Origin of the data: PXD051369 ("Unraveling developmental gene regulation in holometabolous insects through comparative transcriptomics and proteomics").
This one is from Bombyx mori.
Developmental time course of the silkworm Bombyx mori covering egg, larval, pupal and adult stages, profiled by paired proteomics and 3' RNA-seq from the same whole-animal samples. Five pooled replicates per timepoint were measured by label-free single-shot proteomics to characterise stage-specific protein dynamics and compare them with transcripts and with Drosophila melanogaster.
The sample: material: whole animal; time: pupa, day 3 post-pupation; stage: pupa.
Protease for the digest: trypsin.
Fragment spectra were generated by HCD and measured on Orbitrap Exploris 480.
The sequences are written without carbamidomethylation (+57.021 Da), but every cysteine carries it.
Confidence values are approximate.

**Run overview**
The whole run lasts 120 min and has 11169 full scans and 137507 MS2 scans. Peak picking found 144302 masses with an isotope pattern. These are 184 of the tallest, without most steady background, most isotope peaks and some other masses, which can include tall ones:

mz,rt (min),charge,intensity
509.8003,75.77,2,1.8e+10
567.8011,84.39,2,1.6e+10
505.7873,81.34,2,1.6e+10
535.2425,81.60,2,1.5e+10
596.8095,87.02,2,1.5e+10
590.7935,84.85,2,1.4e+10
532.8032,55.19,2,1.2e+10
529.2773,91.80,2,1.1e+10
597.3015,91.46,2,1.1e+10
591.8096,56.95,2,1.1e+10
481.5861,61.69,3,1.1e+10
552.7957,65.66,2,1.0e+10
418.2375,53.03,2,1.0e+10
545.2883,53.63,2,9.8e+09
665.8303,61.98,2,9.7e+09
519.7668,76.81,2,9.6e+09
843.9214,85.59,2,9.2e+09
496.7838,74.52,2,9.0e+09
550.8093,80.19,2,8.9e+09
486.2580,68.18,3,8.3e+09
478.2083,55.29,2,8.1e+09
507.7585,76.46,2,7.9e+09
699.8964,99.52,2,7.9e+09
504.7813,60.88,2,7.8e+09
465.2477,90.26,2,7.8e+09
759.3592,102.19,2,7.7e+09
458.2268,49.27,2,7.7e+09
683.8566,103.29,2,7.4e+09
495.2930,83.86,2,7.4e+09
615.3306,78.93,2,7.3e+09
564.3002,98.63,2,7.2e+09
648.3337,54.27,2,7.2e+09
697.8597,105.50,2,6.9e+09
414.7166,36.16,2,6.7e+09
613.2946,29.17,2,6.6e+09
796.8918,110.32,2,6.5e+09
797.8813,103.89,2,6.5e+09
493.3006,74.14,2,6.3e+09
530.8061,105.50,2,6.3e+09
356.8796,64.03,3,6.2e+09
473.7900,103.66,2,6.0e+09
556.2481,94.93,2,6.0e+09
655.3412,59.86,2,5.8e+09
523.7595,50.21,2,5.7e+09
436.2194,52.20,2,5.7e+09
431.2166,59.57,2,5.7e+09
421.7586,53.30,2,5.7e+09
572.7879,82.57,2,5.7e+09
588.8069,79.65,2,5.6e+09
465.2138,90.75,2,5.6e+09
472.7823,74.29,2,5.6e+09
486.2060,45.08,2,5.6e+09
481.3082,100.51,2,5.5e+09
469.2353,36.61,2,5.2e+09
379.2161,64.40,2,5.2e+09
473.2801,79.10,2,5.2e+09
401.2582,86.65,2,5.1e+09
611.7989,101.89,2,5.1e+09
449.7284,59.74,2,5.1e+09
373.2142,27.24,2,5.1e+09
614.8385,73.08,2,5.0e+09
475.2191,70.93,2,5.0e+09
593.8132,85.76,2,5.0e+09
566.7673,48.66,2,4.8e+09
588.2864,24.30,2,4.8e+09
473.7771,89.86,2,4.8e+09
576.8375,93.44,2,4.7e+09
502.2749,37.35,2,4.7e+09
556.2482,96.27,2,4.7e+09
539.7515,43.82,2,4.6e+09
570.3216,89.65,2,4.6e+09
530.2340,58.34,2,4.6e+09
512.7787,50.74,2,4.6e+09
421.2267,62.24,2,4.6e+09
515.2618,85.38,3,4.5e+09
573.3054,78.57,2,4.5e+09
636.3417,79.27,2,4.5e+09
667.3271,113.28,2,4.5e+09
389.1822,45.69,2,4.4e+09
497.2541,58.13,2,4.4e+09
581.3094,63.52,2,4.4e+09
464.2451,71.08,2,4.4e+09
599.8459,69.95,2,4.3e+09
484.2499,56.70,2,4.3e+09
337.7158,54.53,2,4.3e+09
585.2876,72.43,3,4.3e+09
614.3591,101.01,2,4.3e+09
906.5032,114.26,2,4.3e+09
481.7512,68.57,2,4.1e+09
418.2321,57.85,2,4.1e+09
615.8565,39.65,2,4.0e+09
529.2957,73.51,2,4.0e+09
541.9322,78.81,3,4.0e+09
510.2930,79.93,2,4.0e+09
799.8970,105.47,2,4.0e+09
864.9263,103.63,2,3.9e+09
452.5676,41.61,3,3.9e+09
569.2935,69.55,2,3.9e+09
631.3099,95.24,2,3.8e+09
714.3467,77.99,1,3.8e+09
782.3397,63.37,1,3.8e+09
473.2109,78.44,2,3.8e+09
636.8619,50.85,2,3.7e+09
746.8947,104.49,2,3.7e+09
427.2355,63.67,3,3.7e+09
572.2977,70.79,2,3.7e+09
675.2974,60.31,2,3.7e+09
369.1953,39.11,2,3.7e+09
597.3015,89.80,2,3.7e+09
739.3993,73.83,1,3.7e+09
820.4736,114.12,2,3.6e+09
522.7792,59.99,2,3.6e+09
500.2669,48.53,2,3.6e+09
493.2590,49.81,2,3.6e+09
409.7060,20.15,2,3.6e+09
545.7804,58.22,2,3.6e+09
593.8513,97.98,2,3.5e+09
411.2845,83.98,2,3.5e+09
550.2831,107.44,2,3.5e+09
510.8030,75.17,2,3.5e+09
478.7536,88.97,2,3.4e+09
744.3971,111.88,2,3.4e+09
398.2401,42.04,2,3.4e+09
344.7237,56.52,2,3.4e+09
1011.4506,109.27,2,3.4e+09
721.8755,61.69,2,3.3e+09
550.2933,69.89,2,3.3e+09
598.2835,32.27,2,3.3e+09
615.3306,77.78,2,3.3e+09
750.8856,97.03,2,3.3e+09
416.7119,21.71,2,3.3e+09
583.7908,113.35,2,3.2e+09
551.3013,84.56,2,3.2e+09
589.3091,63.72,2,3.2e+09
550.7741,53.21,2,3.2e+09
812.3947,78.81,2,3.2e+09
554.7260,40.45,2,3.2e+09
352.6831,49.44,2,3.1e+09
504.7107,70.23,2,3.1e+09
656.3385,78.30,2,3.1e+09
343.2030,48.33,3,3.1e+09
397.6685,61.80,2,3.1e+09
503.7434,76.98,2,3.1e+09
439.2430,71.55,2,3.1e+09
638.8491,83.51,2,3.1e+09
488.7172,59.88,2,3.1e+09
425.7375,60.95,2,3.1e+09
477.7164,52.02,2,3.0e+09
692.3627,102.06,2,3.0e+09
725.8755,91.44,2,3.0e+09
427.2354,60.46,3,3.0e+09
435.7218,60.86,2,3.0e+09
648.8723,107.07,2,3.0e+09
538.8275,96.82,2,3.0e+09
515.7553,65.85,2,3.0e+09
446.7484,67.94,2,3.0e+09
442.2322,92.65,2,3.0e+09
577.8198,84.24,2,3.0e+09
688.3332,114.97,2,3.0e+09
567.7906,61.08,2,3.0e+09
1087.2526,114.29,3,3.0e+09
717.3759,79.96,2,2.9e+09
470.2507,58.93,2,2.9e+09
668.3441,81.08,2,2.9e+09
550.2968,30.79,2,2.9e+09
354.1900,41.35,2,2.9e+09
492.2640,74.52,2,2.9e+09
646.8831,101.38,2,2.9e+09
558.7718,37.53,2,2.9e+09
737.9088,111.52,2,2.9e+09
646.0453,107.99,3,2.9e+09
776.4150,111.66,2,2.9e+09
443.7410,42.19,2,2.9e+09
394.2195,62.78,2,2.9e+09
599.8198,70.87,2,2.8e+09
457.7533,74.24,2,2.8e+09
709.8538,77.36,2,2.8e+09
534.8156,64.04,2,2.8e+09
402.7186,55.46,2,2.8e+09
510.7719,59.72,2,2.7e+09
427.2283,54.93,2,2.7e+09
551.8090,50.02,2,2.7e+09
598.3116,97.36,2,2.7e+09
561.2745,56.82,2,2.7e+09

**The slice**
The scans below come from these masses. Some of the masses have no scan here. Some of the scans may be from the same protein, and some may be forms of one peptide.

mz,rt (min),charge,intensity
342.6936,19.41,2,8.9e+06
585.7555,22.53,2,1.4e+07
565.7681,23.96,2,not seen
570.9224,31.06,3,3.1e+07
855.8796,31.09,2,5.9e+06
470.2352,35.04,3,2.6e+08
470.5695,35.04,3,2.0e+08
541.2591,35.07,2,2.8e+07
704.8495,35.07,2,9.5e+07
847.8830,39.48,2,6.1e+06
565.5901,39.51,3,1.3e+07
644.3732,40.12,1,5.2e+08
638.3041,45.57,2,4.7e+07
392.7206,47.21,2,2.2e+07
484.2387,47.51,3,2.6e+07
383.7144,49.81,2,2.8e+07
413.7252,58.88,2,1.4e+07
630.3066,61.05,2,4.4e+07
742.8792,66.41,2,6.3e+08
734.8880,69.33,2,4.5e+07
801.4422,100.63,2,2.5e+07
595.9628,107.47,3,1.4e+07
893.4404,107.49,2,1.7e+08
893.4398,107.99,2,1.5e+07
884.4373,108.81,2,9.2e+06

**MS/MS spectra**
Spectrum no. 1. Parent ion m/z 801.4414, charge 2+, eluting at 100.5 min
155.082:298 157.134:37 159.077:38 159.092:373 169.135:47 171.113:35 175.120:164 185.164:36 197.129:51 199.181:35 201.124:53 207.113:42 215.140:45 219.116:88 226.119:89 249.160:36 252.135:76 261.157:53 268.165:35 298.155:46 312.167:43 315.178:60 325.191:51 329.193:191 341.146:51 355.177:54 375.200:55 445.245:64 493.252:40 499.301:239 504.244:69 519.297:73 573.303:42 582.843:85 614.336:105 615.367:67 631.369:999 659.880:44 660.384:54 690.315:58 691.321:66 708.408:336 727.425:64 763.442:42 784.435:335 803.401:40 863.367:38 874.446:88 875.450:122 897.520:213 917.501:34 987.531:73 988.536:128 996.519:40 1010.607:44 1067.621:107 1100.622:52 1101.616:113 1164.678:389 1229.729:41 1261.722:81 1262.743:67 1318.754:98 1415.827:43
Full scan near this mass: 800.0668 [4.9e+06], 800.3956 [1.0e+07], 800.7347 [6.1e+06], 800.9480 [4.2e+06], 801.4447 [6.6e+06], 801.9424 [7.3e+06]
Fragment assignments: {"175.120": "y1", "329.193": "y3", "499.301": "y5", "614.336": "y6", "784.435": "y8", "897.520": "y9", "1010.607": "y10", "1067.621": "y11", "1164.678": "y12", "582.843": "y12^2+", "1261.722": "y13", "631.369": "y13^2+", "1318.754": "y14", "659.880": "y14^2+", "708.408": "y15^2+", "341.146": "b4", "988.536": "b11", "312.167": "y3-NH3", "159.077": "a2", "155.082": "PG internal", "171.113": "GL internal", "252.135": "PGP internal", "268.165": "PGL internal", "325.191": "GLPG internal", "519.297": "PGPPGL internal", "660.384": "y14^2+ isotope"}
Likeliest peptide: GEPGPPGLLGIDGLPGR
Confidence: 90%
Alternatives: -
Likely interfering peptide: VSWKLIALWENNK, 2+, precursor 800.95. Ions: y2 261.157, y3 375.200, y4 504.244, y7 874.446, y8 987.531

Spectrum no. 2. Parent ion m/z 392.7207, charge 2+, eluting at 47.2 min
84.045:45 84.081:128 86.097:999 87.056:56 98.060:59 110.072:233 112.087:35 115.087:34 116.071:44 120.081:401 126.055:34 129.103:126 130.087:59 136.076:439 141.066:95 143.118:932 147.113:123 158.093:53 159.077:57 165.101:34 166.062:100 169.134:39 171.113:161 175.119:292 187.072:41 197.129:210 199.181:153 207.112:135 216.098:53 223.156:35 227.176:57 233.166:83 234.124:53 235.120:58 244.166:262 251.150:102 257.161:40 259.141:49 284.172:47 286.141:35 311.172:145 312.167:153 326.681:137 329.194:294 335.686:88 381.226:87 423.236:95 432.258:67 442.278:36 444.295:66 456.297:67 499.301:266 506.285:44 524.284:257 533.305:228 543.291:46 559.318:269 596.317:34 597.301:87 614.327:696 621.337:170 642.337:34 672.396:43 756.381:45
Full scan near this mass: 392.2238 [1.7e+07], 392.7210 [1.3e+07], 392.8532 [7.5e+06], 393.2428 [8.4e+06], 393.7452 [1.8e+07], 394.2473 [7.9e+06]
Fragment assignments: {"175.119": "y1", "329.194": "y3", "442.278": "y4", "499.301": "y5", "614.327": "y6", "171.113": "b2", "286.141": "b3", "158.093": "y1-NH3", "312.167": "y3-NH3", "596.317": "y6-H2O", "597.301": "y6-NH3", "143.118": "a2", "86.097": "imm L/I", "112.087": "imm R-NH3"}
Likeliest peptide: GLDGLPGR
Confidence: 50%
Alternatives: GIDGLPGR (50%)

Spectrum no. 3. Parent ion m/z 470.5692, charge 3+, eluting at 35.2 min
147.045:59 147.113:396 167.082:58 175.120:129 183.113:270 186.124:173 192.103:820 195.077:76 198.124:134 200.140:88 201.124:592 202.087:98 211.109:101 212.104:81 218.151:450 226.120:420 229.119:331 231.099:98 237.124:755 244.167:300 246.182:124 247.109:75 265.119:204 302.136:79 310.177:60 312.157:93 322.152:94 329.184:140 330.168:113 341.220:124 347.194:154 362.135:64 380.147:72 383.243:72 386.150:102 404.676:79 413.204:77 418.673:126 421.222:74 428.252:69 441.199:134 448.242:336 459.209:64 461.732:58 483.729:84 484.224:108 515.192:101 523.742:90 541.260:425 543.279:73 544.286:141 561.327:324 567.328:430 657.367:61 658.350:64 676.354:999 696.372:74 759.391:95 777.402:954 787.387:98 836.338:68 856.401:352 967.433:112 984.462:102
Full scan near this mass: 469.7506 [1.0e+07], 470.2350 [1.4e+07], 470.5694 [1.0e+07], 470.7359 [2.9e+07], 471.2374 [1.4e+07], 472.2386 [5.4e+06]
Fragment assignments: {"147.113": "y1", "246.182": "y2", "383.243": "y3", "567.328": "y5", "696.372": "y6", "856.401": "y7", "984.462": "y8", "541.260": "y9^2+", "229.119": "b2", "967.433": "y8-NH3", "483.729": "y8-H2O^2+", "484.224": "y8-NH3^2+", "211.109": "b2-H2O", "310.177": "b3-H2O", "201.124": "a2", "322.152": "PSH internal", "386.150": "PQC internal", "421.222": "PSHV internal", "515.192": "PQCE internal"}
Likeliest peptide: EVVPQCEPSHVK selected as M+1
Confidence: 99%
Alternatives: -

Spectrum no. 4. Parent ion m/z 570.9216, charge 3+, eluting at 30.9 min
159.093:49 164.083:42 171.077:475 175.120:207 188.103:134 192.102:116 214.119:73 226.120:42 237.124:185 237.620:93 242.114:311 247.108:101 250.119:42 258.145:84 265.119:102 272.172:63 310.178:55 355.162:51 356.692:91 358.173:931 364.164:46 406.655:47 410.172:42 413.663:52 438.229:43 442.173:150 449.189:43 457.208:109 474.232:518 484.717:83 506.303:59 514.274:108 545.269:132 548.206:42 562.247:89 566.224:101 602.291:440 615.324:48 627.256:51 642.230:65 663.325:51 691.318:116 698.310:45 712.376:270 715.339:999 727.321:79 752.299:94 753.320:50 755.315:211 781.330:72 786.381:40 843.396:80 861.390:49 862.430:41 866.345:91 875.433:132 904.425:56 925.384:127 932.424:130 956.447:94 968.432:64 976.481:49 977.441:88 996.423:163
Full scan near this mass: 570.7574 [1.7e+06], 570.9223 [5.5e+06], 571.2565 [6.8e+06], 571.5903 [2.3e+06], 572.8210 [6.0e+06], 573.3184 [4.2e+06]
Fragment assignments: {"175.120": "y1", "474.232": "y4", "237.620": "y4^2+", "545.269": "y5", "602.291": "y6", "715.339": "y7", "358.173": "y7^2+", "786.381": "y8", "843.396": "y9", "956.447": "y10", "642.230": "b7", "755.315": "b8", "925.384": "b10", "996.423": "b11", "457.208": "y4-NH3", "698.310": "y7-NH3", "691.318": "b8-CH4SO", "861.390": "b10-CH4SO", "932.424": "b11-CH4SO", "727.321": "a8", "968.432": "a11", "171.077": "P(ox)G internal", "242.114": "P(ox)GA internal", "355.162": "P(ox)GAP(ox) internal"}
Likeliest peptide: GADGM(ox)HGLP(ox)GAP(ox)GAP(ox)GER
Confidence: 70%
Alternatives: GADGMH(ox)GLP(ox)GAP(ox)GAP(ox)GER (5%); other (25%)

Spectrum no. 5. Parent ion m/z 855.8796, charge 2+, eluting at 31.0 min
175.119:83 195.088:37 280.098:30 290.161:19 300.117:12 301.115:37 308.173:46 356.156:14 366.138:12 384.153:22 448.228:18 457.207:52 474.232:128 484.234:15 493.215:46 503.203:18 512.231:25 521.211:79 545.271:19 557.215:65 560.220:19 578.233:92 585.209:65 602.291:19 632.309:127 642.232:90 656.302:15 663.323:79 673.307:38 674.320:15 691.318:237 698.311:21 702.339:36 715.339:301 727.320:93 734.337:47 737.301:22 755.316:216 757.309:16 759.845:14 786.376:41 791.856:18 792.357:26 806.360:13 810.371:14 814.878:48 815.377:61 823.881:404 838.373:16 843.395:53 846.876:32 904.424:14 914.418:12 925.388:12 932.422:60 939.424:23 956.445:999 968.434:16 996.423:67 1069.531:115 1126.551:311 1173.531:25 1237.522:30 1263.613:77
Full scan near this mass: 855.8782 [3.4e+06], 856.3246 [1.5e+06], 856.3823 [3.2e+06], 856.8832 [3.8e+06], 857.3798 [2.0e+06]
Fragment assignments: {"175.119": "y1", "474.232": "y4", "545.271": "y5", "602.291": "y6", "715.339": "y7", "786.376": "y8", "843.395": "y9", "956.445": "y10", "1069.531": "y11", "1126.551": "y12", "1263.613": "y13", "632.309": "y13^2+", "734.337": "y15^2+", "791.856": "y16^2+", "301.115": "b4", "585.209": "b6", "642.232": "b7", "755.316": "b8", "925.388": "b10", "996.423": "b11", "1237.522": "b14", "457.207": "y4-NH3", "698.311": "y7-NH3", "939.424": "y10-NH3", "702.339": "y15-CH4SO^2+", "384.153": "b5-CH4SO", "521.211": "b6-CH4SO", "578.233": "b7-CH4SO", "691.318": "b8-CH4SO", "737.301": "b8-H2O", "932.422": "b11-CH4SO", "1173.531": "b14-CH4SO", "557.215": "a6", "727.320": "a8", "968.434": "a11", "823.881": "precursor-CH4SO^2+", "846.876": "precursor-H2O^2+", "195.088": "HG internal", "300.117": "P(ox)GE internal", "308.173": "HGL internal", "792.357": "y16^2+ isotope"}
Likeliest peptide: GADGM(ox)HGLP(ox)GAP(ox)GAP(ox)GER
Confidence: 75%
Alternatives: other (25%)

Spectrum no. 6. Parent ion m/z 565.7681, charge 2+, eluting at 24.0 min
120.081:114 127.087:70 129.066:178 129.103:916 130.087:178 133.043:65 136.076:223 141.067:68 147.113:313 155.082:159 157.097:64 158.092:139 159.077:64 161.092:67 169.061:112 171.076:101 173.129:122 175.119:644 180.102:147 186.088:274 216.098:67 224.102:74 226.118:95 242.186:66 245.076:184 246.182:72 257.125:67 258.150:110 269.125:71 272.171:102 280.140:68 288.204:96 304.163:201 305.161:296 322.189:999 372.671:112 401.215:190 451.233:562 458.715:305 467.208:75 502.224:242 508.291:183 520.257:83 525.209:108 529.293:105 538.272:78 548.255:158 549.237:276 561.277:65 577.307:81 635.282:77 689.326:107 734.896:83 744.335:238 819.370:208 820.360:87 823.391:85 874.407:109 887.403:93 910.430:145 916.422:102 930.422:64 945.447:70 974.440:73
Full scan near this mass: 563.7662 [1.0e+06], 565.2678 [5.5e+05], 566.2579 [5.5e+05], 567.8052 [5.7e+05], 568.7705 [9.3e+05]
Fragment assignments: {"147.113": "y1", "246.182": "y2", "529.293": "y5", "689.326": "y6", "874.407": "y8", "945.447": "y9", "186.088": "b2", "257.125": "b3", "129.103": "y1-H2O", "130.087": "y1-NH3", "169.061": "b2-NH3", "158.092": "a2", "133.043": "imm C(cam)"}
Likeliest peptide: GQAGQCPADVK
Confidence: 90%
Alternatives: -

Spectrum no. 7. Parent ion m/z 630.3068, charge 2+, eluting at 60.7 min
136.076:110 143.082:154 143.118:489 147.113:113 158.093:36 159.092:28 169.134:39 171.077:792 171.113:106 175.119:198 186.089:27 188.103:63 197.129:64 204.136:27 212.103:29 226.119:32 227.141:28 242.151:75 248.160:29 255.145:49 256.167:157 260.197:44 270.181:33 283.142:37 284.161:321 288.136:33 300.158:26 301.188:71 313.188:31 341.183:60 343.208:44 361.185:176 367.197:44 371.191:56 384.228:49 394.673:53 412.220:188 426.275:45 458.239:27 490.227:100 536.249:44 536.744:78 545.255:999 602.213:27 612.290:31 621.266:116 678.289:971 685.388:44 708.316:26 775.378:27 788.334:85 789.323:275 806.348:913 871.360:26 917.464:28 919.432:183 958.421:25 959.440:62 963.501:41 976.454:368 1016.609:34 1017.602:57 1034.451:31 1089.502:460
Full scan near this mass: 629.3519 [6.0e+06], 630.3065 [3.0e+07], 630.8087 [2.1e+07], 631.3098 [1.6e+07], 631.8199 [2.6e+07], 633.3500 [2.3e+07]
Fragment assignments: {"175.119": "y1", "361.185": "y3", "490.227": "y4", "621.266": "y5", "678.289": "y6", "806.348": "y7", "919.432": "y8", "976.454": "y9", "1089.502": "y10", "545.255": "y10^2+", "171.113": "b2", "284.161": "b3", "341.183": "b4", "158.093": "y1-NH3", "788.334": "y7-H2O", "789.323": "y7-NH3", "394.673": "y7-H2O^2+", "536.249": "y10-H2O^2+", "536.744": "y10-NH3^2+", "143.118": "a2", "256.167": "a3", "313.188": "a4", "143.082": "P(ox)G-CO internal", "171.077": "P(ox)G internal", "186.089": "QG internal", "227.141": "LP(ox) internal", "242.151": "IQ internal", "412.220": "P(ox)GIQ internal"}
Likeliest peptide: GLP(ox)GIQGMEGER
Confidence: 90%
Alternatives: -

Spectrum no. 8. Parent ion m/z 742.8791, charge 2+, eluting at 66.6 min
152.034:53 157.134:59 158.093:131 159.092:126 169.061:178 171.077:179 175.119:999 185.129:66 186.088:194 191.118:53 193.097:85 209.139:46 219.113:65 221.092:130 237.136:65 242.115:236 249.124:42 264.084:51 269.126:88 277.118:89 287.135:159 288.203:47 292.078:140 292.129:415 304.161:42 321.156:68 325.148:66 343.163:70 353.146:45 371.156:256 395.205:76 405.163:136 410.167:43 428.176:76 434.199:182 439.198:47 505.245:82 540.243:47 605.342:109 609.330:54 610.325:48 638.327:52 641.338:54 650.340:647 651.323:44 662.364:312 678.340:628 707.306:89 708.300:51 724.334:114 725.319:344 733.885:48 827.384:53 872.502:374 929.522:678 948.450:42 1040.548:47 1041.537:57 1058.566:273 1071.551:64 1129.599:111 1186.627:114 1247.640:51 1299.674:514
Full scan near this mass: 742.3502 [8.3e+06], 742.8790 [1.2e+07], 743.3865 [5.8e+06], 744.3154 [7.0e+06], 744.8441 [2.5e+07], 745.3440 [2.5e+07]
Fragment assignments: {"175.119": "y1", "395.205": "y3", "605.342": "y5", "662.364": "y6", "872.502": "y8", "929.522": "y9", "1058.566": "y10", "1129.599": "y11", "1186.627": "y12", "1299.674": "y13", "650.340": "y13^2+", "186.088": "b2", "321.156": "y2-NH3", "1040.548": "y10-H2O", "1041.537": "y10-NH3", "641.338": "y13-H2O^2+", "169.061": "b2-NH3", "410.167": "b5-NH3", "158.093": "a2", "171.077": "P(ox)G internal", "193.097": "GY-CO internal", "221.092": "GY internal", "242.115": "QP(ox) internal", "371.156": "P(ox)GAE internal", "428.176": "P(ox)GAEG internal"}
Likeliest peptide: GQP(ox)GAEGPIGPIGYR
Confidence: 90%
Alternatives: -

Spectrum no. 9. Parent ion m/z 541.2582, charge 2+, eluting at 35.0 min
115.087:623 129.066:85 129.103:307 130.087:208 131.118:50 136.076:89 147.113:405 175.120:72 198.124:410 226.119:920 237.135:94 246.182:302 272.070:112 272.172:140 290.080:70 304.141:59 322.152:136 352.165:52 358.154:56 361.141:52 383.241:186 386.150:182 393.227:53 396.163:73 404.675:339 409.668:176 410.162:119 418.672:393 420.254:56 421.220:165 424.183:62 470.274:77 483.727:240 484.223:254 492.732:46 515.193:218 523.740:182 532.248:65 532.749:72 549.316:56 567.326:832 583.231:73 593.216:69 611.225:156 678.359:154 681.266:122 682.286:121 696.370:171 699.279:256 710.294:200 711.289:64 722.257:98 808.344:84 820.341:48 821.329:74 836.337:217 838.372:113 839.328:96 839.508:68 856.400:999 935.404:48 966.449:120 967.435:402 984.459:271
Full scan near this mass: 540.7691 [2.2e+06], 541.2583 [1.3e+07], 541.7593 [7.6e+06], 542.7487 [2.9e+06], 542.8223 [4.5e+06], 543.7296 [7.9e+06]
Fragment assignments: {"147.113": "y1", "246.182": "y2", "383.241": "y3", "470.274": "y4", "567.326": "y5", "696.370": "y6", "856.400": "y7", "984.459": "y8", "492.732": "y8^2+", "226.119": "b2", "386.150": "b3", "515.193": "b4", "699.279": "b6", "836.337": "b7", "418.672": "b7^2+", "935.404": "b8", "129.103": "y1-H2O", "130.087": "y1-NH3", "549.316": "y5-H2O", "678.359": "y6-H2O", "966.449": "y8-H2O", "967.435": "y8-NH3", "483.727": "y8-H2O^2+", "484.223": "y8-NH3^2+", "681.266": "b6-H2O", "409.668": "b7-H2O^2+", "410.162": "b7-NH3^2+", "198.124": "a2", "358.154": "a3", "808.344": "a7", "532.749": "precursor-NH3^2+", "237.135": "HV internal", "272.070": "CE-H2O internal", "290.080": "CE internal", "304.141": "PSH-H2O internal", "322.152": "PSH internal", "421.220": "PSHV internal"}
Likeliest peptide: PQCEPSHVK
Confidence: 99%
Alternatives: -

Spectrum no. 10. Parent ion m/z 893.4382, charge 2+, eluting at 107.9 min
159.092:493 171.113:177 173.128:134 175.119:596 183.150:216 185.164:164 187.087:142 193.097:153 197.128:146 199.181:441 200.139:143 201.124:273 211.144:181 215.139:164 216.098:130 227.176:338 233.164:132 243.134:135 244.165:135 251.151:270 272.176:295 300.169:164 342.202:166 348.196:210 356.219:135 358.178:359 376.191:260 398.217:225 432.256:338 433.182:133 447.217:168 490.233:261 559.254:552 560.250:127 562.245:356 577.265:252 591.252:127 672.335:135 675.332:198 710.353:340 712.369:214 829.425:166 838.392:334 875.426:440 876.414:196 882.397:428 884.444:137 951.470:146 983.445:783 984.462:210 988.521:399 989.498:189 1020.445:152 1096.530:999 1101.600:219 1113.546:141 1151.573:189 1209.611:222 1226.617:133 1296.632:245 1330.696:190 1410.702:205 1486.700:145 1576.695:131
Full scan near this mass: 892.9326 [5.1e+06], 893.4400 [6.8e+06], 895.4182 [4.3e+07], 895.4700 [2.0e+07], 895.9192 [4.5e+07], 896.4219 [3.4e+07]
Fragment assignments: {"447.217": "y4", "562.245": "y5", "675.332": "y6", "838.392": "y7", "951.470": "y8", "1486.700": "y13", "300.169": "b2", "1296.632": "y11-H2O", "272.176": "a2", "159.092": "imm W"}
Likeliest peptide: LWDGYSLLYIDGNEK
Confidence: 99%
Alternatives: -

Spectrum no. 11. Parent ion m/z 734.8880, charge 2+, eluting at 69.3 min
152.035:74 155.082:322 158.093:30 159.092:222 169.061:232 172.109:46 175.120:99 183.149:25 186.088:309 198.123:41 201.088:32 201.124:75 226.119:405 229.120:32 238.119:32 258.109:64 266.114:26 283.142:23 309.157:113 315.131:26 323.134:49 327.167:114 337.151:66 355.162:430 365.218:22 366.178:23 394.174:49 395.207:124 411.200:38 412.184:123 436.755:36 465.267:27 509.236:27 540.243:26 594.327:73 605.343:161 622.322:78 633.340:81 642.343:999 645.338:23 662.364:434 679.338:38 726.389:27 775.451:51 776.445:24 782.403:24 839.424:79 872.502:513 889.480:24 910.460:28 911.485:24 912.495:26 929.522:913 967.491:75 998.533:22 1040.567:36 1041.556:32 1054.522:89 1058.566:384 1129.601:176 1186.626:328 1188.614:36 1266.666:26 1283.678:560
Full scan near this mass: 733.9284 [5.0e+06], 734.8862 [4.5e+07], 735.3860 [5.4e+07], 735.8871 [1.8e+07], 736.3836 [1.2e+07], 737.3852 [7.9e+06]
Against scan 8, the neutral mass is about 15.98 Da lighter. The peaks in common include scan 8's y3, y5, y6, y8, y9, y10, y11 and y12. Shifted by that mass, divided by the ion's charge: scan 8's y13 to 1283.678, y13^2+ to 642.343.
Fragment assignments: {"175.120": "y1", "395.207": "y3", "605.343": "y5", "662.364": "y6", "775.451": "y7", "872.502": "y8", "436.755": "y8^2+", "929.522": "y9", "465.267": "y9^2+", "1058.566": "y10", "1129.601": "y11", "1186.626": "y12", "1283.678": "y13", "642.343": "y13^2+", "186.088": "b2", "283.142": "b3", "411.200": "b5", "540.243": "b6", "645.338": "y6-NH3", "912.495": "y9-NH3", "633.340": "y13-H2O^2+", "169.061": "b2-NH3", "266.114": "b3-NH3", "323.134": "b4-NH3", "394.174": "b5-NH3", "158.093": "a2", "155.082": "PG internal", "198.123": "QP-CO internal", "201.088": "AE internal", "226.119": "QP internal", "258.109": "GAE internal", "315.131": "GAEG internal", "355.162": "PGAE internal", "365.218": "PIGP internal", "412.184": "PGAEG internal", "509.236": "PGAEGP internal"}
Likeliest peptide: GQPGAEGPIGPIGYR
Confidence: 90%
Alternatives: -

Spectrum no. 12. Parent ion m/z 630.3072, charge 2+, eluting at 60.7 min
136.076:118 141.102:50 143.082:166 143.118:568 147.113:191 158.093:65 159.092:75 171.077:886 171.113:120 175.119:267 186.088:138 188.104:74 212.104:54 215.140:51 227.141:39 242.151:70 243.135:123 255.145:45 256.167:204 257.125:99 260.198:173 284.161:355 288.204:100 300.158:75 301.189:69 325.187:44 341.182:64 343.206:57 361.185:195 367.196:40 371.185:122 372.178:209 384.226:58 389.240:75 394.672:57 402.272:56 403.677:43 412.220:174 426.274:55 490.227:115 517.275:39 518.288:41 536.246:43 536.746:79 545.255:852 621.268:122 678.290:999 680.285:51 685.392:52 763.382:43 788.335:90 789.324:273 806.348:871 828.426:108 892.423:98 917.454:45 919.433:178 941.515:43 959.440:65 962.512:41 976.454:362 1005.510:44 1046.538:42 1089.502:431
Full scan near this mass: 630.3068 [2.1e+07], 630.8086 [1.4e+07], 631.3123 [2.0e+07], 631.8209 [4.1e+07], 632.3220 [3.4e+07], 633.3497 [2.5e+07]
Same precursor as scan 7 and at about the same time. Recurring here: that scan's y4, y5, y6, y7, y8, y9, y10 and y10^2+.
Fragment assignments: {"175.119": "y1", "361.185": "y3", "490.227": "y4", "621.268": "y5", "678.290": "y6", "806.348": "y7", "403.677": "y7^2+", "919.433": "y8", "976.454": "y9", "1089.502": "y10", "545.255": "y10^2+", "171.113": "b2", "284.161": "b3", "341.182": "b4", "158.093": "y1-NH3", "788.335": "y7-H2O", "789.324": "y7-NH3", "394.672": "y7-H2O^2+", "536.246": "y10-H2O^2+", "536.746": "y10-NH3^2+", "143.118": "a2", "256.167": "a3", "143.082": "P(ox)G-CO internal", "171.077": "P(ox)G internal", "186.088": "QG internal", "227.141": "LP(ox) internal", "242.151": "IQ internal", "412.220": "P(ox)GIQ internal"}
Likeliest peptide: GLP(ox)GIQGMEGER
Confidence: 90%
Alternatives: -

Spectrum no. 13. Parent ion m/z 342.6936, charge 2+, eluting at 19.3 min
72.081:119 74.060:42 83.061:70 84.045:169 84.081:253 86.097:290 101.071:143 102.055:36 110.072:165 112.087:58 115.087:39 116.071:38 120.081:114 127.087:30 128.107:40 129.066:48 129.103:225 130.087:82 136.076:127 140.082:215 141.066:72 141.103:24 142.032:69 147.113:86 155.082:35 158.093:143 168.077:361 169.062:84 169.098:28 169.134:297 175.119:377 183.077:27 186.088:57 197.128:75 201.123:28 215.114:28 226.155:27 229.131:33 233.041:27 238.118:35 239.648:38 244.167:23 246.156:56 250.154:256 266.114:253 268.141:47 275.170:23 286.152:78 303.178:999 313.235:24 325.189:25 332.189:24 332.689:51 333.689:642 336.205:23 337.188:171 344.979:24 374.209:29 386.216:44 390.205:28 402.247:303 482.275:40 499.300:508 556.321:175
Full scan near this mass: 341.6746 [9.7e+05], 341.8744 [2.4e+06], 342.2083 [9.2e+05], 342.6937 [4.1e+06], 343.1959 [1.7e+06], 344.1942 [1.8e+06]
Fragment assignments: {"175.119": "y1", "246.156": "y2", "303.178": "y3", "402.247": "y4", "499.300": "y5", "250.154": "y5^2+", "556.321": "y6", "186.088": "b2", "229.131": "y2-NH3", "286.152": "y3-NH3", "482.275": "y5-NH3", "168.077": "b2-H2O", "169.062": "b2-NH3", "266.114": "b3-NH3", "101.071": "a1", "158.093": "a2", "333.689": "precursor-H2O^2+", "127.087": "GP-CO internal", "129.066": "GA internal", "155.082": "GP internal", "169.134": "PV-CO internal", "197.128": "PV internal", "325.189": "PVGA internal", "72.081": "imm V", "84.045": "imm Q-NH3", "112.087": "imm R-NH3"}
Likeliest peptide: QGPVGAR
Confidence: 99%
Alternatives: -

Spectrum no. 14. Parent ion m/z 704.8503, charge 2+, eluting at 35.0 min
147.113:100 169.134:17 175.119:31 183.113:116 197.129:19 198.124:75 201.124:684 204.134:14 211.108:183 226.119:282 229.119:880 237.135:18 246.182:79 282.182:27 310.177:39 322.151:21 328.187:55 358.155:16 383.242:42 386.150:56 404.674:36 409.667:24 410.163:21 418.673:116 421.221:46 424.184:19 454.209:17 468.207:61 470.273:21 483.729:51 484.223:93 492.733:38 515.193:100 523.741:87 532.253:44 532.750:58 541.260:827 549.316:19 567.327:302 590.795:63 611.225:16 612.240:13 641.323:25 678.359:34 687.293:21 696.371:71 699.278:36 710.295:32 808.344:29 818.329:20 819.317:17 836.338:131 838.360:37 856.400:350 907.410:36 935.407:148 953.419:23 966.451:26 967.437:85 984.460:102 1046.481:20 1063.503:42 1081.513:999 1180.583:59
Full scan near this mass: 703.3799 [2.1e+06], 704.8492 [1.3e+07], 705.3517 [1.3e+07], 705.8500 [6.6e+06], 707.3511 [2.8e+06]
Compared with scan 9, the neutral mass is about 327.18 Da heavier. The two peak together, so the shorter may have broken off the longer in the ion source. Shared peaks include that scan's y2, y3, y4, y5, y6, y7, y8 and y8^2+.
Fragment assignments: {"147.113": "y1", "246.182": "y2", "383.242": "y3", "470.273": "y4", "567.327": "y5", "696.371": "y6", "856.400": "y7", "984.460": "y8", "492.733": "y8^2+", "1081.513": "y9", "541.260": "y9^2+", "1180.583": "y10", "590.795": "y10^2+", "229.119": "b2", "328.187": "b3", "549.316": "y5-H2O", "678.359": "y6-H2O", "966.451": "y8-H2O", "967.437": "y8-NH3", "483.729": "y8-H2O^2+", "484.223": "y8-NH3^2+", "1063.503": "y9-H2O", "532.253": "y9-H2O^2+", "532.750": "y9-NH3^2+", "211.108": "b2-H2O", "310.177": "b3-H2O", "201.124": "a2", "169.134": "VP-CO internal", "197.129": "VP internal", "198.124": "PQ-CO internal", "226.119": "PQ internal", "237.135": "HV internal", "322.151": "PSH internal", "386.150": "PQC internal", "421.221": "PSHV internal", "515.193": "PQCE internal", "699.278": "PQCEPS internal"}
Likeliest peptide: EVVPQCEPSHVK
Confidence: 99%
Alternatives: -

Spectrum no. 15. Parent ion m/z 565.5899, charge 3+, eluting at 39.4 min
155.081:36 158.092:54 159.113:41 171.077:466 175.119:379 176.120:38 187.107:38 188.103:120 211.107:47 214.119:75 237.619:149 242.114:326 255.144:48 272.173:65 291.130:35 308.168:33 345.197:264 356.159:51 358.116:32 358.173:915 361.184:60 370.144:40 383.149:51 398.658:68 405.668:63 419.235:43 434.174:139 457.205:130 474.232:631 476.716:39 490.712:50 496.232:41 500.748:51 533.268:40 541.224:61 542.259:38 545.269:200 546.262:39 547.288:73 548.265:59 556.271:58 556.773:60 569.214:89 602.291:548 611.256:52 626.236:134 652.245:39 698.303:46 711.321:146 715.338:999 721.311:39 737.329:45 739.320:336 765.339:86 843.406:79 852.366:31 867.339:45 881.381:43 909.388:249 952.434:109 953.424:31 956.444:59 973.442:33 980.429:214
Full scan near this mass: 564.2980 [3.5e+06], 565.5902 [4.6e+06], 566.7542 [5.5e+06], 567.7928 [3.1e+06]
Fragment assignments: {"175.119": "y1", "361.184": "y3", "474.232": "y4", "237.619": "y4^2+", "545.269": "y5", "602.291": "y6", "715.338": "y7", "358.173": "y7^2+", "956.444": "y10", "569.214": "b6", "626.236": "b7", "739.320": "b8", "852.366": "b9", "909.388": "b10", "980.429": "b11", "490.712": "b11^2+", "158.092": "y1-NH3", "457.205": "y4-NH3", "721.311": "b8-H2O", "541.224": "a6", "711.321": "a8", "952.434": "a11", "171.077": "P(ox)G internal", "242.114": "P(ox)GA internal", "383.149": "GMHG internal", "176.120": "y1 isotope"}
Likeliest peptide: GADGMHGLP(ox)GAP(ox)GAP(ox)GER
Confidence: 90%
Alternatives: -

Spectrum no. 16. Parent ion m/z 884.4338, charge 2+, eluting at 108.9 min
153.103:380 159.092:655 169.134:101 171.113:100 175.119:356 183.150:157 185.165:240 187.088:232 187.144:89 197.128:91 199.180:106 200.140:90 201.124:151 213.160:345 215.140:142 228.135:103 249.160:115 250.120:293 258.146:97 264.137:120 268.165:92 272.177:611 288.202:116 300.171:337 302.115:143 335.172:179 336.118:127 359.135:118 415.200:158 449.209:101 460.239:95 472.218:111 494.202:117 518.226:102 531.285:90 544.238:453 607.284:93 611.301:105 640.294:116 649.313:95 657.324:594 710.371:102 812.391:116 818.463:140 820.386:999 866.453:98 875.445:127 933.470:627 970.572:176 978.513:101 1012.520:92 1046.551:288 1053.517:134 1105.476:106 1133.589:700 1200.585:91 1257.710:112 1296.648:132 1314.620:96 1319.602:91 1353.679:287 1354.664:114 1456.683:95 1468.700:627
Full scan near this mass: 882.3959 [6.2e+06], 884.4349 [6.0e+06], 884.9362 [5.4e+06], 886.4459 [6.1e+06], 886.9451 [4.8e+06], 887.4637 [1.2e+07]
Against scan 10, the neutral mass is about 18.01 Da lighter. Recurring here: scan 10's b2. Shifted by that mass: scan 10's y5 to 544.238, y6 to 657.324, y7 to 820.386, y8 to 933.470, y13 to 1468.700.
Fragment assignments: {"544.238": "y5", "657.324": "y6", "820.386": "y7", "933.470": "y8", "1046.551": "y9", "1133.589": "y10", "1296.648": "y11", "1353.679": "y12", "1468.700": "y13", "300.171": "b2", "415.200": "b3", "472.218": "b4", "258.146": "y2-H2O", "640.294": "y6-NH3", "272.177": "a2", "201.124": "SL internal", "302.115": "WD internal", "336.118": "DGY internal", "359.135": "WDG internal", "159.092": "imm W"}
Likeliest peptide: LWDGYSLLYID(-h2o)GNEK
Confidence: 60%
Alternatives: LWDGYSLLYIDGNE(-h2o)K (30%)

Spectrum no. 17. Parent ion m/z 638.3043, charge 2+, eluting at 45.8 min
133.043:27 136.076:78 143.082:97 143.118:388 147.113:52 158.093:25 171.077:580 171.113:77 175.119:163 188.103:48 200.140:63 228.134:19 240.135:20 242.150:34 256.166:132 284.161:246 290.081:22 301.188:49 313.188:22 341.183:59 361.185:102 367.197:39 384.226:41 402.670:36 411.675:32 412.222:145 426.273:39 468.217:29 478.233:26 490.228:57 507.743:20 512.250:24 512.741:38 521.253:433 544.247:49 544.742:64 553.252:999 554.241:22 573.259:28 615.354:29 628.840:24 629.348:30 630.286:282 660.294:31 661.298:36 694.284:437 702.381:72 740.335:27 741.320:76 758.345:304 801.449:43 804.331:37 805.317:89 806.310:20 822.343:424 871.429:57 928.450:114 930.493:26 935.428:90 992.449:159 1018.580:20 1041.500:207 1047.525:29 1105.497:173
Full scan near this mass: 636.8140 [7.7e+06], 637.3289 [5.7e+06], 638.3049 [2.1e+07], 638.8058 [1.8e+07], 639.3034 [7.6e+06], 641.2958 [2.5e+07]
Relative to scan 12, this peptide measures about 15.99 Da heavier. Recurring here: that scan's b2, b3, b4, y1, y3 and y4. Shifted by that mass, divided by the ion's charge: scan 12's y6 to 694.284, y7 to 822.343, y7^2+ to 411.675, y8 to 935.428, y9 to 992.449.
Fragment assignments: {"175.119": "y1", "361.185": "y3", "490.228": "y4", "694.284": "y6", "822.343": "y7", "411.675": "y7^2+", "935.428": "y8", "468.217": "y8^2+", "992.449": "y9", "1105.497": "y10", "553.252": "y10^2+", "171.113": "b2", "284.161": "b3", "341.183": "b4", "158.093": "y1-NH3", "630.286": "y6-CH4SO", "758.345": "y7-CH4SO", "804.331": "y7-H2O", "805.317": "y7-NH3", "402.670": "y7-H2O^2+", "871.429": "y8-CH4SO", "928.450": "y9-CH4SO", "1041.500": "y10-CH4SO", "521.253": "y10-CH4SO^2+", "544.247": "y10-H2O^2+", "544.742": "y10-NH3^2+", "143.118": "a2", "256.166": "a3", "313.188": "a4", "143.082": "P(ox)G-CO internal", "171.077": "P(ox)G internal", "242.150": "IQ internal", "412.222": "P(ox)GIQ internal"}
Likeliest peptide: GLP(ox)GIQGM(ox)EGER
Confidence: 90%
Alternatives: -

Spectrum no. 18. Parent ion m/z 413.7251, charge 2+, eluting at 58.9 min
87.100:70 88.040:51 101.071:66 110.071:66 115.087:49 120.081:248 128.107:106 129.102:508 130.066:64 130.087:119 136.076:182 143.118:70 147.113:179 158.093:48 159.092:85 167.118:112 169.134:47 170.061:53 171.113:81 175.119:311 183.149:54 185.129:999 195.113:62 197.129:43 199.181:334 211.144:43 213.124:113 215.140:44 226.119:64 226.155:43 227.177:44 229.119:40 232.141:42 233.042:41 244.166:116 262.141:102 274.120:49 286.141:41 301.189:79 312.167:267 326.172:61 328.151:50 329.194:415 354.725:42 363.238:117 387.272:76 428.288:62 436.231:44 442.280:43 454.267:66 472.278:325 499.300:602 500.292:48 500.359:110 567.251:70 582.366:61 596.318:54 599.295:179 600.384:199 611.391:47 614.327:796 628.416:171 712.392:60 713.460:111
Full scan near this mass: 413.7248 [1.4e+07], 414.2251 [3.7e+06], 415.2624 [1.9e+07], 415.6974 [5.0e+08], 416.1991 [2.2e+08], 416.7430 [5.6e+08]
Fragment assignments: {"175.119": "y1", "232.141": "y2", "329.194": "y3", "442.280": "y4", "499.300": "y5", "614.327": "y6", "213.124": "b2", "328.151": "b3", "158.093": "y1-NH3", "312.167": "y3-NH3", "596.318": "y6-H2O", "195.113": "b2-H2O", "185.129": "a2", "143.118": "GL-CO internal", "171.113": "GL internal", "183.149": "LP-CO internal", "211.144": "LP internal", "229.119": "LD internal", "286.141": "LDG internal", "88.040": "imm D"}
Likeliest peptide: (ac)-GLDGLPGR
Confidence: 45%
Alternatives: (ac)-GIDGLPGR (45%); other (10%)

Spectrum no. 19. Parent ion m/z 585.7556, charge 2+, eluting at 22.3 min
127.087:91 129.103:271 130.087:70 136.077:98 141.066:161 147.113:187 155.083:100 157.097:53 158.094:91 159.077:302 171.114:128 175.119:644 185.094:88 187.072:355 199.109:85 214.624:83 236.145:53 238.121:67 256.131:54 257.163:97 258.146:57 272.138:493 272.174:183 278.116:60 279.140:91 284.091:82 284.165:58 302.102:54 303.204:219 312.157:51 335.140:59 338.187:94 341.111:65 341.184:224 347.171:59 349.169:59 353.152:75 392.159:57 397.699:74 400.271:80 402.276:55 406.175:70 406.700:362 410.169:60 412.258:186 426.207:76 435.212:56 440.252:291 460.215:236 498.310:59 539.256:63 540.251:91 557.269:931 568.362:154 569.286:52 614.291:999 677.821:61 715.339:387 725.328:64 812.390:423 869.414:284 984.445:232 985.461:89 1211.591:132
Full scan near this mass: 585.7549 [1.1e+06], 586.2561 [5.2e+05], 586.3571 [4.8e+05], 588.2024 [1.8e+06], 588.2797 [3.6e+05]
Fragment assignments: {"175.119": "y1", "347.171": "y3", "460.215": "y4", "557.269": "y5", "614.291": "y6", "715.339": "y7", "812.390": "y8", "406.700": "y8^2+", "869.414": "y9", "435.212": "y9^2+", "984.445": "y10", "187.072": "b2", "302.102": "b3", "158.094": "y1-NH3", "272.138": "y2-H2O", "539.256": "y5-H2O", "349.169": "y7-H2O^2+", "397.699": "y8-H2O^2+", "426.207": "y9-H2O^2+", "284.091": "b3-H2O", "341.111": "b4-H2O", "159.077": "a2", "127.087": "GP-CO internal", "155.083": "GP internal", "171.114": "PT-CO internal", "199.109": "PT internal", "238.121": "GPT-H2O internal", "256.131": "GPT internal"}
Likeliest peptide: GEDGPTGPP(ox)GDR
Confidence: 75%
Alternatives: other (25%)

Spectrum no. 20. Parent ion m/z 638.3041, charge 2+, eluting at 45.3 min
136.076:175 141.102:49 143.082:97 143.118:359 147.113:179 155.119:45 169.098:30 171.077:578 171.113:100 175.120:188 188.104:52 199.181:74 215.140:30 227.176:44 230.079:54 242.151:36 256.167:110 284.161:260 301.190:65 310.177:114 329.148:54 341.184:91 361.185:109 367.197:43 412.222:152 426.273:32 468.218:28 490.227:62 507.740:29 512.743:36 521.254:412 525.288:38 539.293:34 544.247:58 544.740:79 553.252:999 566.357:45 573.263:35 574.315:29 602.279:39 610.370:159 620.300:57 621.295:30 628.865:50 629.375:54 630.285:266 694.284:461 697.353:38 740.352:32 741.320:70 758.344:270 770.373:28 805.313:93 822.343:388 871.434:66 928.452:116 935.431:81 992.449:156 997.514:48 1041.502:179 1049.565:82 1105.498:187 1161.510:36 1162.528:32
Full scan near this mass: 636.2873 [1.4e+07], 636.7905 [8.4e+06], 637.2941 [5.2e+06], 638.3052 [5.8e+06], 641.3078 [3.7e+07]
Same precursor as scan 17. The peaks in common include scan 17's y4, y6, y7, y8, y8^2+, y9, y10 and y10^2+.
Fragment assignments: {"175.120": "y1", "361.185": "y3", "490.227": "y4", "694.284": "y6", "822.343": "y7", "935.431": "y8", "468.218": "y8^2+", "992.449": "y9", "1105.498": "y10", "553.252": "y10^2+", "171.113": "b2", "284.161": "b3", "341.184": "b4", "573.263": "y5-CH4SO", "630.285": "y6-CH4SO", "758.344": "y7-CH4SO", "805.313": "y7-NH3", "871.434": "y8-CH4SO", "928.452": "y9-CH4SO", "1041.502": "y10-CH4SO", "521.254": "y10-CH4SO^2+", "544.247": "y10-H2O^2+", "544.740": "y10-NH3^2+", "143.118": "a2", "256.167": "a3", "143.082": "P(ox)G-CO internal", "171.077": "P(ox)G internal", "242.151": "IQ internal", "412.222": "P(ox)GIQ internal"}
Likeliest peptide: GLP(ox)GIQGM(ox)EGER
Confidence: 90%
Alternatives: -

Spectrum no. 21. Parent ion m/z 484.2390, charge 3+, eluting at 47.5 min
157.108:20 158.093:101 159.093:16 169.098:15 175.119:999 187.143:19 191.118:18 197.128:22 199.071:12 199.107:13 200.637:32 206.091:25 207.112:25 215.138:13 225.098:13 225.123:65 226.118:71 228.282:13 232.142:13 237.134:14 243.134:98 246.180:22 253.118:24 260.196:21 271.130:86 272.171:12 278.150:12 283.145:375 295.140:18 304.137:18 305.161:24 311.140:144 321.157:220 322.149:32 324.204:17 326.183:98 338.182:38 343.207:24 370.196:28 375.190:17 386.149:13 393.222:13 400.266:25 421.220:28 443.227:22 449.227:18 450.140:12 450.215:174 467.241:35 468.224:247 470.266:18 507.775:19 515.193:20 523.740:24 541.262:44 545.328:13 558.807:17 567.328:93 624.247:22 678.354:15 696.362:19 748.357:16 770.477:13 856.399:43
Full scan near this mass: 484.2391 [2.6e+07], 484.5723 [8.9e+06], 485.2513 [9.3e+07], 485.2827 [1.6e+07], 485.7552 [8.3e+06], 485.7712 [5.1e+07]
Fragment assignments: {"246.180": "y2", "470.266": "y4", "567.328": "y5", "696.362": "y6", "856.399": "y7", "541.262": "y9^2+", "271.130": "b2", "370.196": "b3", "467.241": "b4", "678.354": "y6-H2O", "253.118": "b2-H2O", "243.134": "a2"}
Likeliest peptide: (ac)-EVVPQCEPSHVK
Confidence: 35%
Alternatives: other (65%)

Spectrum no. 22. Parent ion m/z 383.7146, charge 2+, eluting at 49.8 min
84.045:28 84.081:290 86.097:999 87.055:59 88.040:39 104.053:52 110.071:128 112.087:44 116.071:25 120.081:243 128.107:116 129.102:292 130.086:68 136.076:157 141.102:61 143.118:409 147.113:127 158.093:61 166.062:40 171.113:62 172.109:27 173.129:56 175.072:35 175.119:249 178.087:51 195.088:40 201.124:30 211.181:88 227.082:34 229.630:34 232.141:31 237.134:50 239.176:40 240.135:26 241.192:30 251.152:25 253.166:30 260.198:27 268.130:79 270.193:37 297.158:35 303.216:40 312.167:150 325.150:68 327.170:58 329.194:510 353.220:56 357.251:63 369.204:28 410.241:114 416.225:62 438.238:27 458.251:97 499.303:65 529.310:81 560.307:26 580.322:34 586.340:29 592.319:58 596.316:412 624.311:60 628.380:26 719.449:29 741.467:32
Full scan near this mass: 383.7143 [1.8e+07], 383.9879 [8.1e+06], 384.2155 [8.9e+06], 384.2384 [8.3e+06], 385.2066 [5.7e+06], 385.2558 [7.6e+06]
Fragment assignments: {"175.119": "y1", "232.141": "y2", "329.194": "y3", "499.303": "y5", "596.316": "y6", "171.113": "b2", "268.130": "b3", "325.150": "b4", "438.238": "b5", "158.093": "y1-NH3", "312.167": "y3-NH3", "143.118": "a2", "240.135": "a3", "297.158": "a4", "410.241": "a5", "86.097": "imm L/I", "112.087": "imm R-NH3"}
Likeliest peptide: GLD(-h2o)GLPGR
Confidence: 45%
Alternatives: GID(-h2o)GLPGR (45%)

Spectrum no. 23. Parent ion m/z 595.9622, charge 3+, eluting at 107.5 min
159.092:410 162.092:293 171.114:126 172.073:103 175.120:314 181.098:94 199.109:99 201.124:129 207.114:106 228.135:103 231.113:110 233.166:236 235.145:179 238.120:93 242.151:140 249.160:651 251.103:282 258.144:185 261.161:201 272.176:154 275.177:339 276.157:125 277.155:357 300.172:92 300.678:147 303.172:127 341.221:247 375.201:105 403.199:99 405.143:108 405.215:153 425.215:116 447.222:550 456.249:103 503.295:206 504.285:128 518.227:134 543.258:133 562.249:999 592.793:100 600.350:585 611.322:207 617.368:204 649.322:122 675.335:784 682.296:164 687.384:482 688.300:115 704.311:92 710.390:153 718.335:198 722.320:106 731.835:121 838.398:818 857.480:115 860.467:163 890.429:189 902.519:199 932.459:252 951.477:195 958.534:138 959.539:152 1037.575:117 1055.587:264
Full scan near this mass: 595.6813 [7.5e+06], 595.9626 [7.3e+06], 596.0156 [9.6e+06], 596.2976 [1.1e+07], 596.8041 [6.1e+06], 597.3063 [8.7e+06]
Same neutral mass as scan 10, in a different charge state and at about the same time. Shared peaks include that scan's b2, y4, y5, y6, y7 and y8.
Fragment assignments: {"276.157": "y2", "447.222": "y4", "562.249": "y5", "675.335": "y6", "838.398": "y7", "951.477": "y8", "300.172": "b2", "722.320": "b6", "258.144": "y2-H2O", "649.322": "y11-NH3^2+", "704.311": "b6-H2O", "272.176": "a2", "159.092": "imm W"}
Likeliest peptide: LWDGYSLLYIDGNEK
Confidence: 99%
Alternatives: -
Likely interfering peptide: IYLQVIPTGISPTLNR, 3+, precursor 595.68. Ions: y1 175.120, b2 277.155, y4 503.295, y5 600.350, b5 617.368, y6 687.384, y9 958.534, y10 1055.587

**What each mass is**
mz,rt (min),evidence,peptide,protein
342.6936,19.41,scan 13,QGPVGAR,Collagen IV NC1 domain-containing protein (A0A8R2M9X2)
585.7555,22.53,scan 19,GEDGPTGPP(ox)GDR (uncertain),"Collagen IV NC1 domain-containing protein (A0A8R2M9X2), if the peptide is right"
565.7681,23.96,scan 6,GQAGQCPADVK,Collagen IV NC1 domain-containing protein (A0A8R2M9X2)
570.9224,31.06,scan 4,GADGM(ox)HGLP(ox)GAP(ox)GAP(ox)GER (uncertain),"Collagen IV NC1 domain-containing protein (A0A8R2M9X2), if the peptide is right"
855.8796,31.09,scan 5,GADGM(ox)HGLP(ox)GAP(ox)GAP(ox)GER (uncertain),"Collagen IV NC1 domain-containing protein (A0A8R2M9X2), if the peptide is right"
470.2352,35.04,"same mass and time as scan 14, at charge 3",EVVPQCEPSHVK,Collagen IV NC1 domain-containing protein (A0A8R2M9X2)
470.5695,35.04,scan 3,EVVPQCEPSHVK selected as M+1,Collagen IV NC1 domain-containing protein (A0A8R2M9X2)
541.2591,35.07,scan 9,PQCEPSHVK,Collagen IV NC1 domain-containing protein (A0A8R2M9X2)
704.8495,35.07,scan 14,EVVPQCEPSHVK,Collagen IV NC1 domain-containing protein (A0A8R2M9X2)
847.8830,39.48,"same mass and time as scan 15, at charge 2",GADGMHGLP(ox)GAP(ox)GAP(ox)GER,Collagen IV NC1 domain-containing protein (A0A8R2M9X2)
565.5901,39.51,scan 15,GADGMHGLP(ox)GAP(ox)GAP(ox)GER,Collagen IV NC1 domain-containing protein (A0A8R2M9X2)
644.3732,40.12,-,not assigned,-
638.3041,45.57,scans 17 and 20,GLP(ox)GIQGM(ox)EGER,Collagen IV NC1 domain-containing protein (A0A8R2M9X2)
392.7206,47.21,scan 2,GLDGLPGR (I or L uncertain),Collagen IV NC1 domain-containing protein (A0A8R2M9X2)
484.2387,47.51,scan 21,(ac)-EVVPQCEPSHVK (only a guess),"Collagen IV NC1 domain-containing protein (A0A8R2M9X2), if the peptide is right"
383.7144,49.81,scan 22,GLD(-h2o)GLPGR (I or L uncertain),Collagen IV NC1 domain-containing protein (A0A8R2M9X2)
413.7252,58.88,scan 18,(ac)-GLDGLPGR (I or L uncertain),Collagen IV NC1 domain-containing protein (A0A8R2M9X2)
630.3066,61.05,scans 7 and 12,GLP(ox)GIQGMEGER,Collagen IV NC1 domain-containing protein (A0A8R2M9X2)
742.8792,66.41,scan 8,GQP(ox)GAEGPIGPIGYR,Collagen IV NC1 domain-containing protein (A0A8R2M9X2)
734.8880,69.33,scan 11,GQPGAEGPIGPIGYR,Collagen IV NC1 domain-containing protein (A0A8R2M9X2)
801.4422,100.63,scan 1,GEPGPPGLLGIDGLPGR,Collagen IV NC1 domain-containing protein (A0A8R2M9X2)
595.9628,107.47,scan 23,LWDGYSLLYIDGNEK,Collagen IV NC1 domain-containing protein (A0A8R2M9X2)
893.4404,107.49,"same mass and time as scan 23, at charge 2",LWDGYSLLYIDGNEK,Collagen IV NC1 domain-containing protein (A0A8R2M9X2)
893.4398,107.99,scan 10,LWDGYSLLYIDGNEK,Collagen IV NC1 domain-containing protein (A0A8R2M9X2)
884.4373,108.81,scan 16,LWDGYSLLYID(-h2o)GNEK (site uncertain),Collagen IV NC1 domain-containing protein (A0A8R2M9X2)

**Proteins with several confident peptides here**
- Scans 1, 2, 3, 6, 7, 8, 9, 10, 11, 12, 13, 14, 15, 16, 17, 18, 20, 22 and 23: 10 peptides of Collagen IV NC1 domain-containing protein (692625, A0A8R2M9X2). These scans cover residues 644-661, 781-791, 837-843, 1104-1120, 1232-1246, 1551-1562 and 1599-1625 of its 1813 residues. Scans 4, 5, 19 and 21 may belong here too.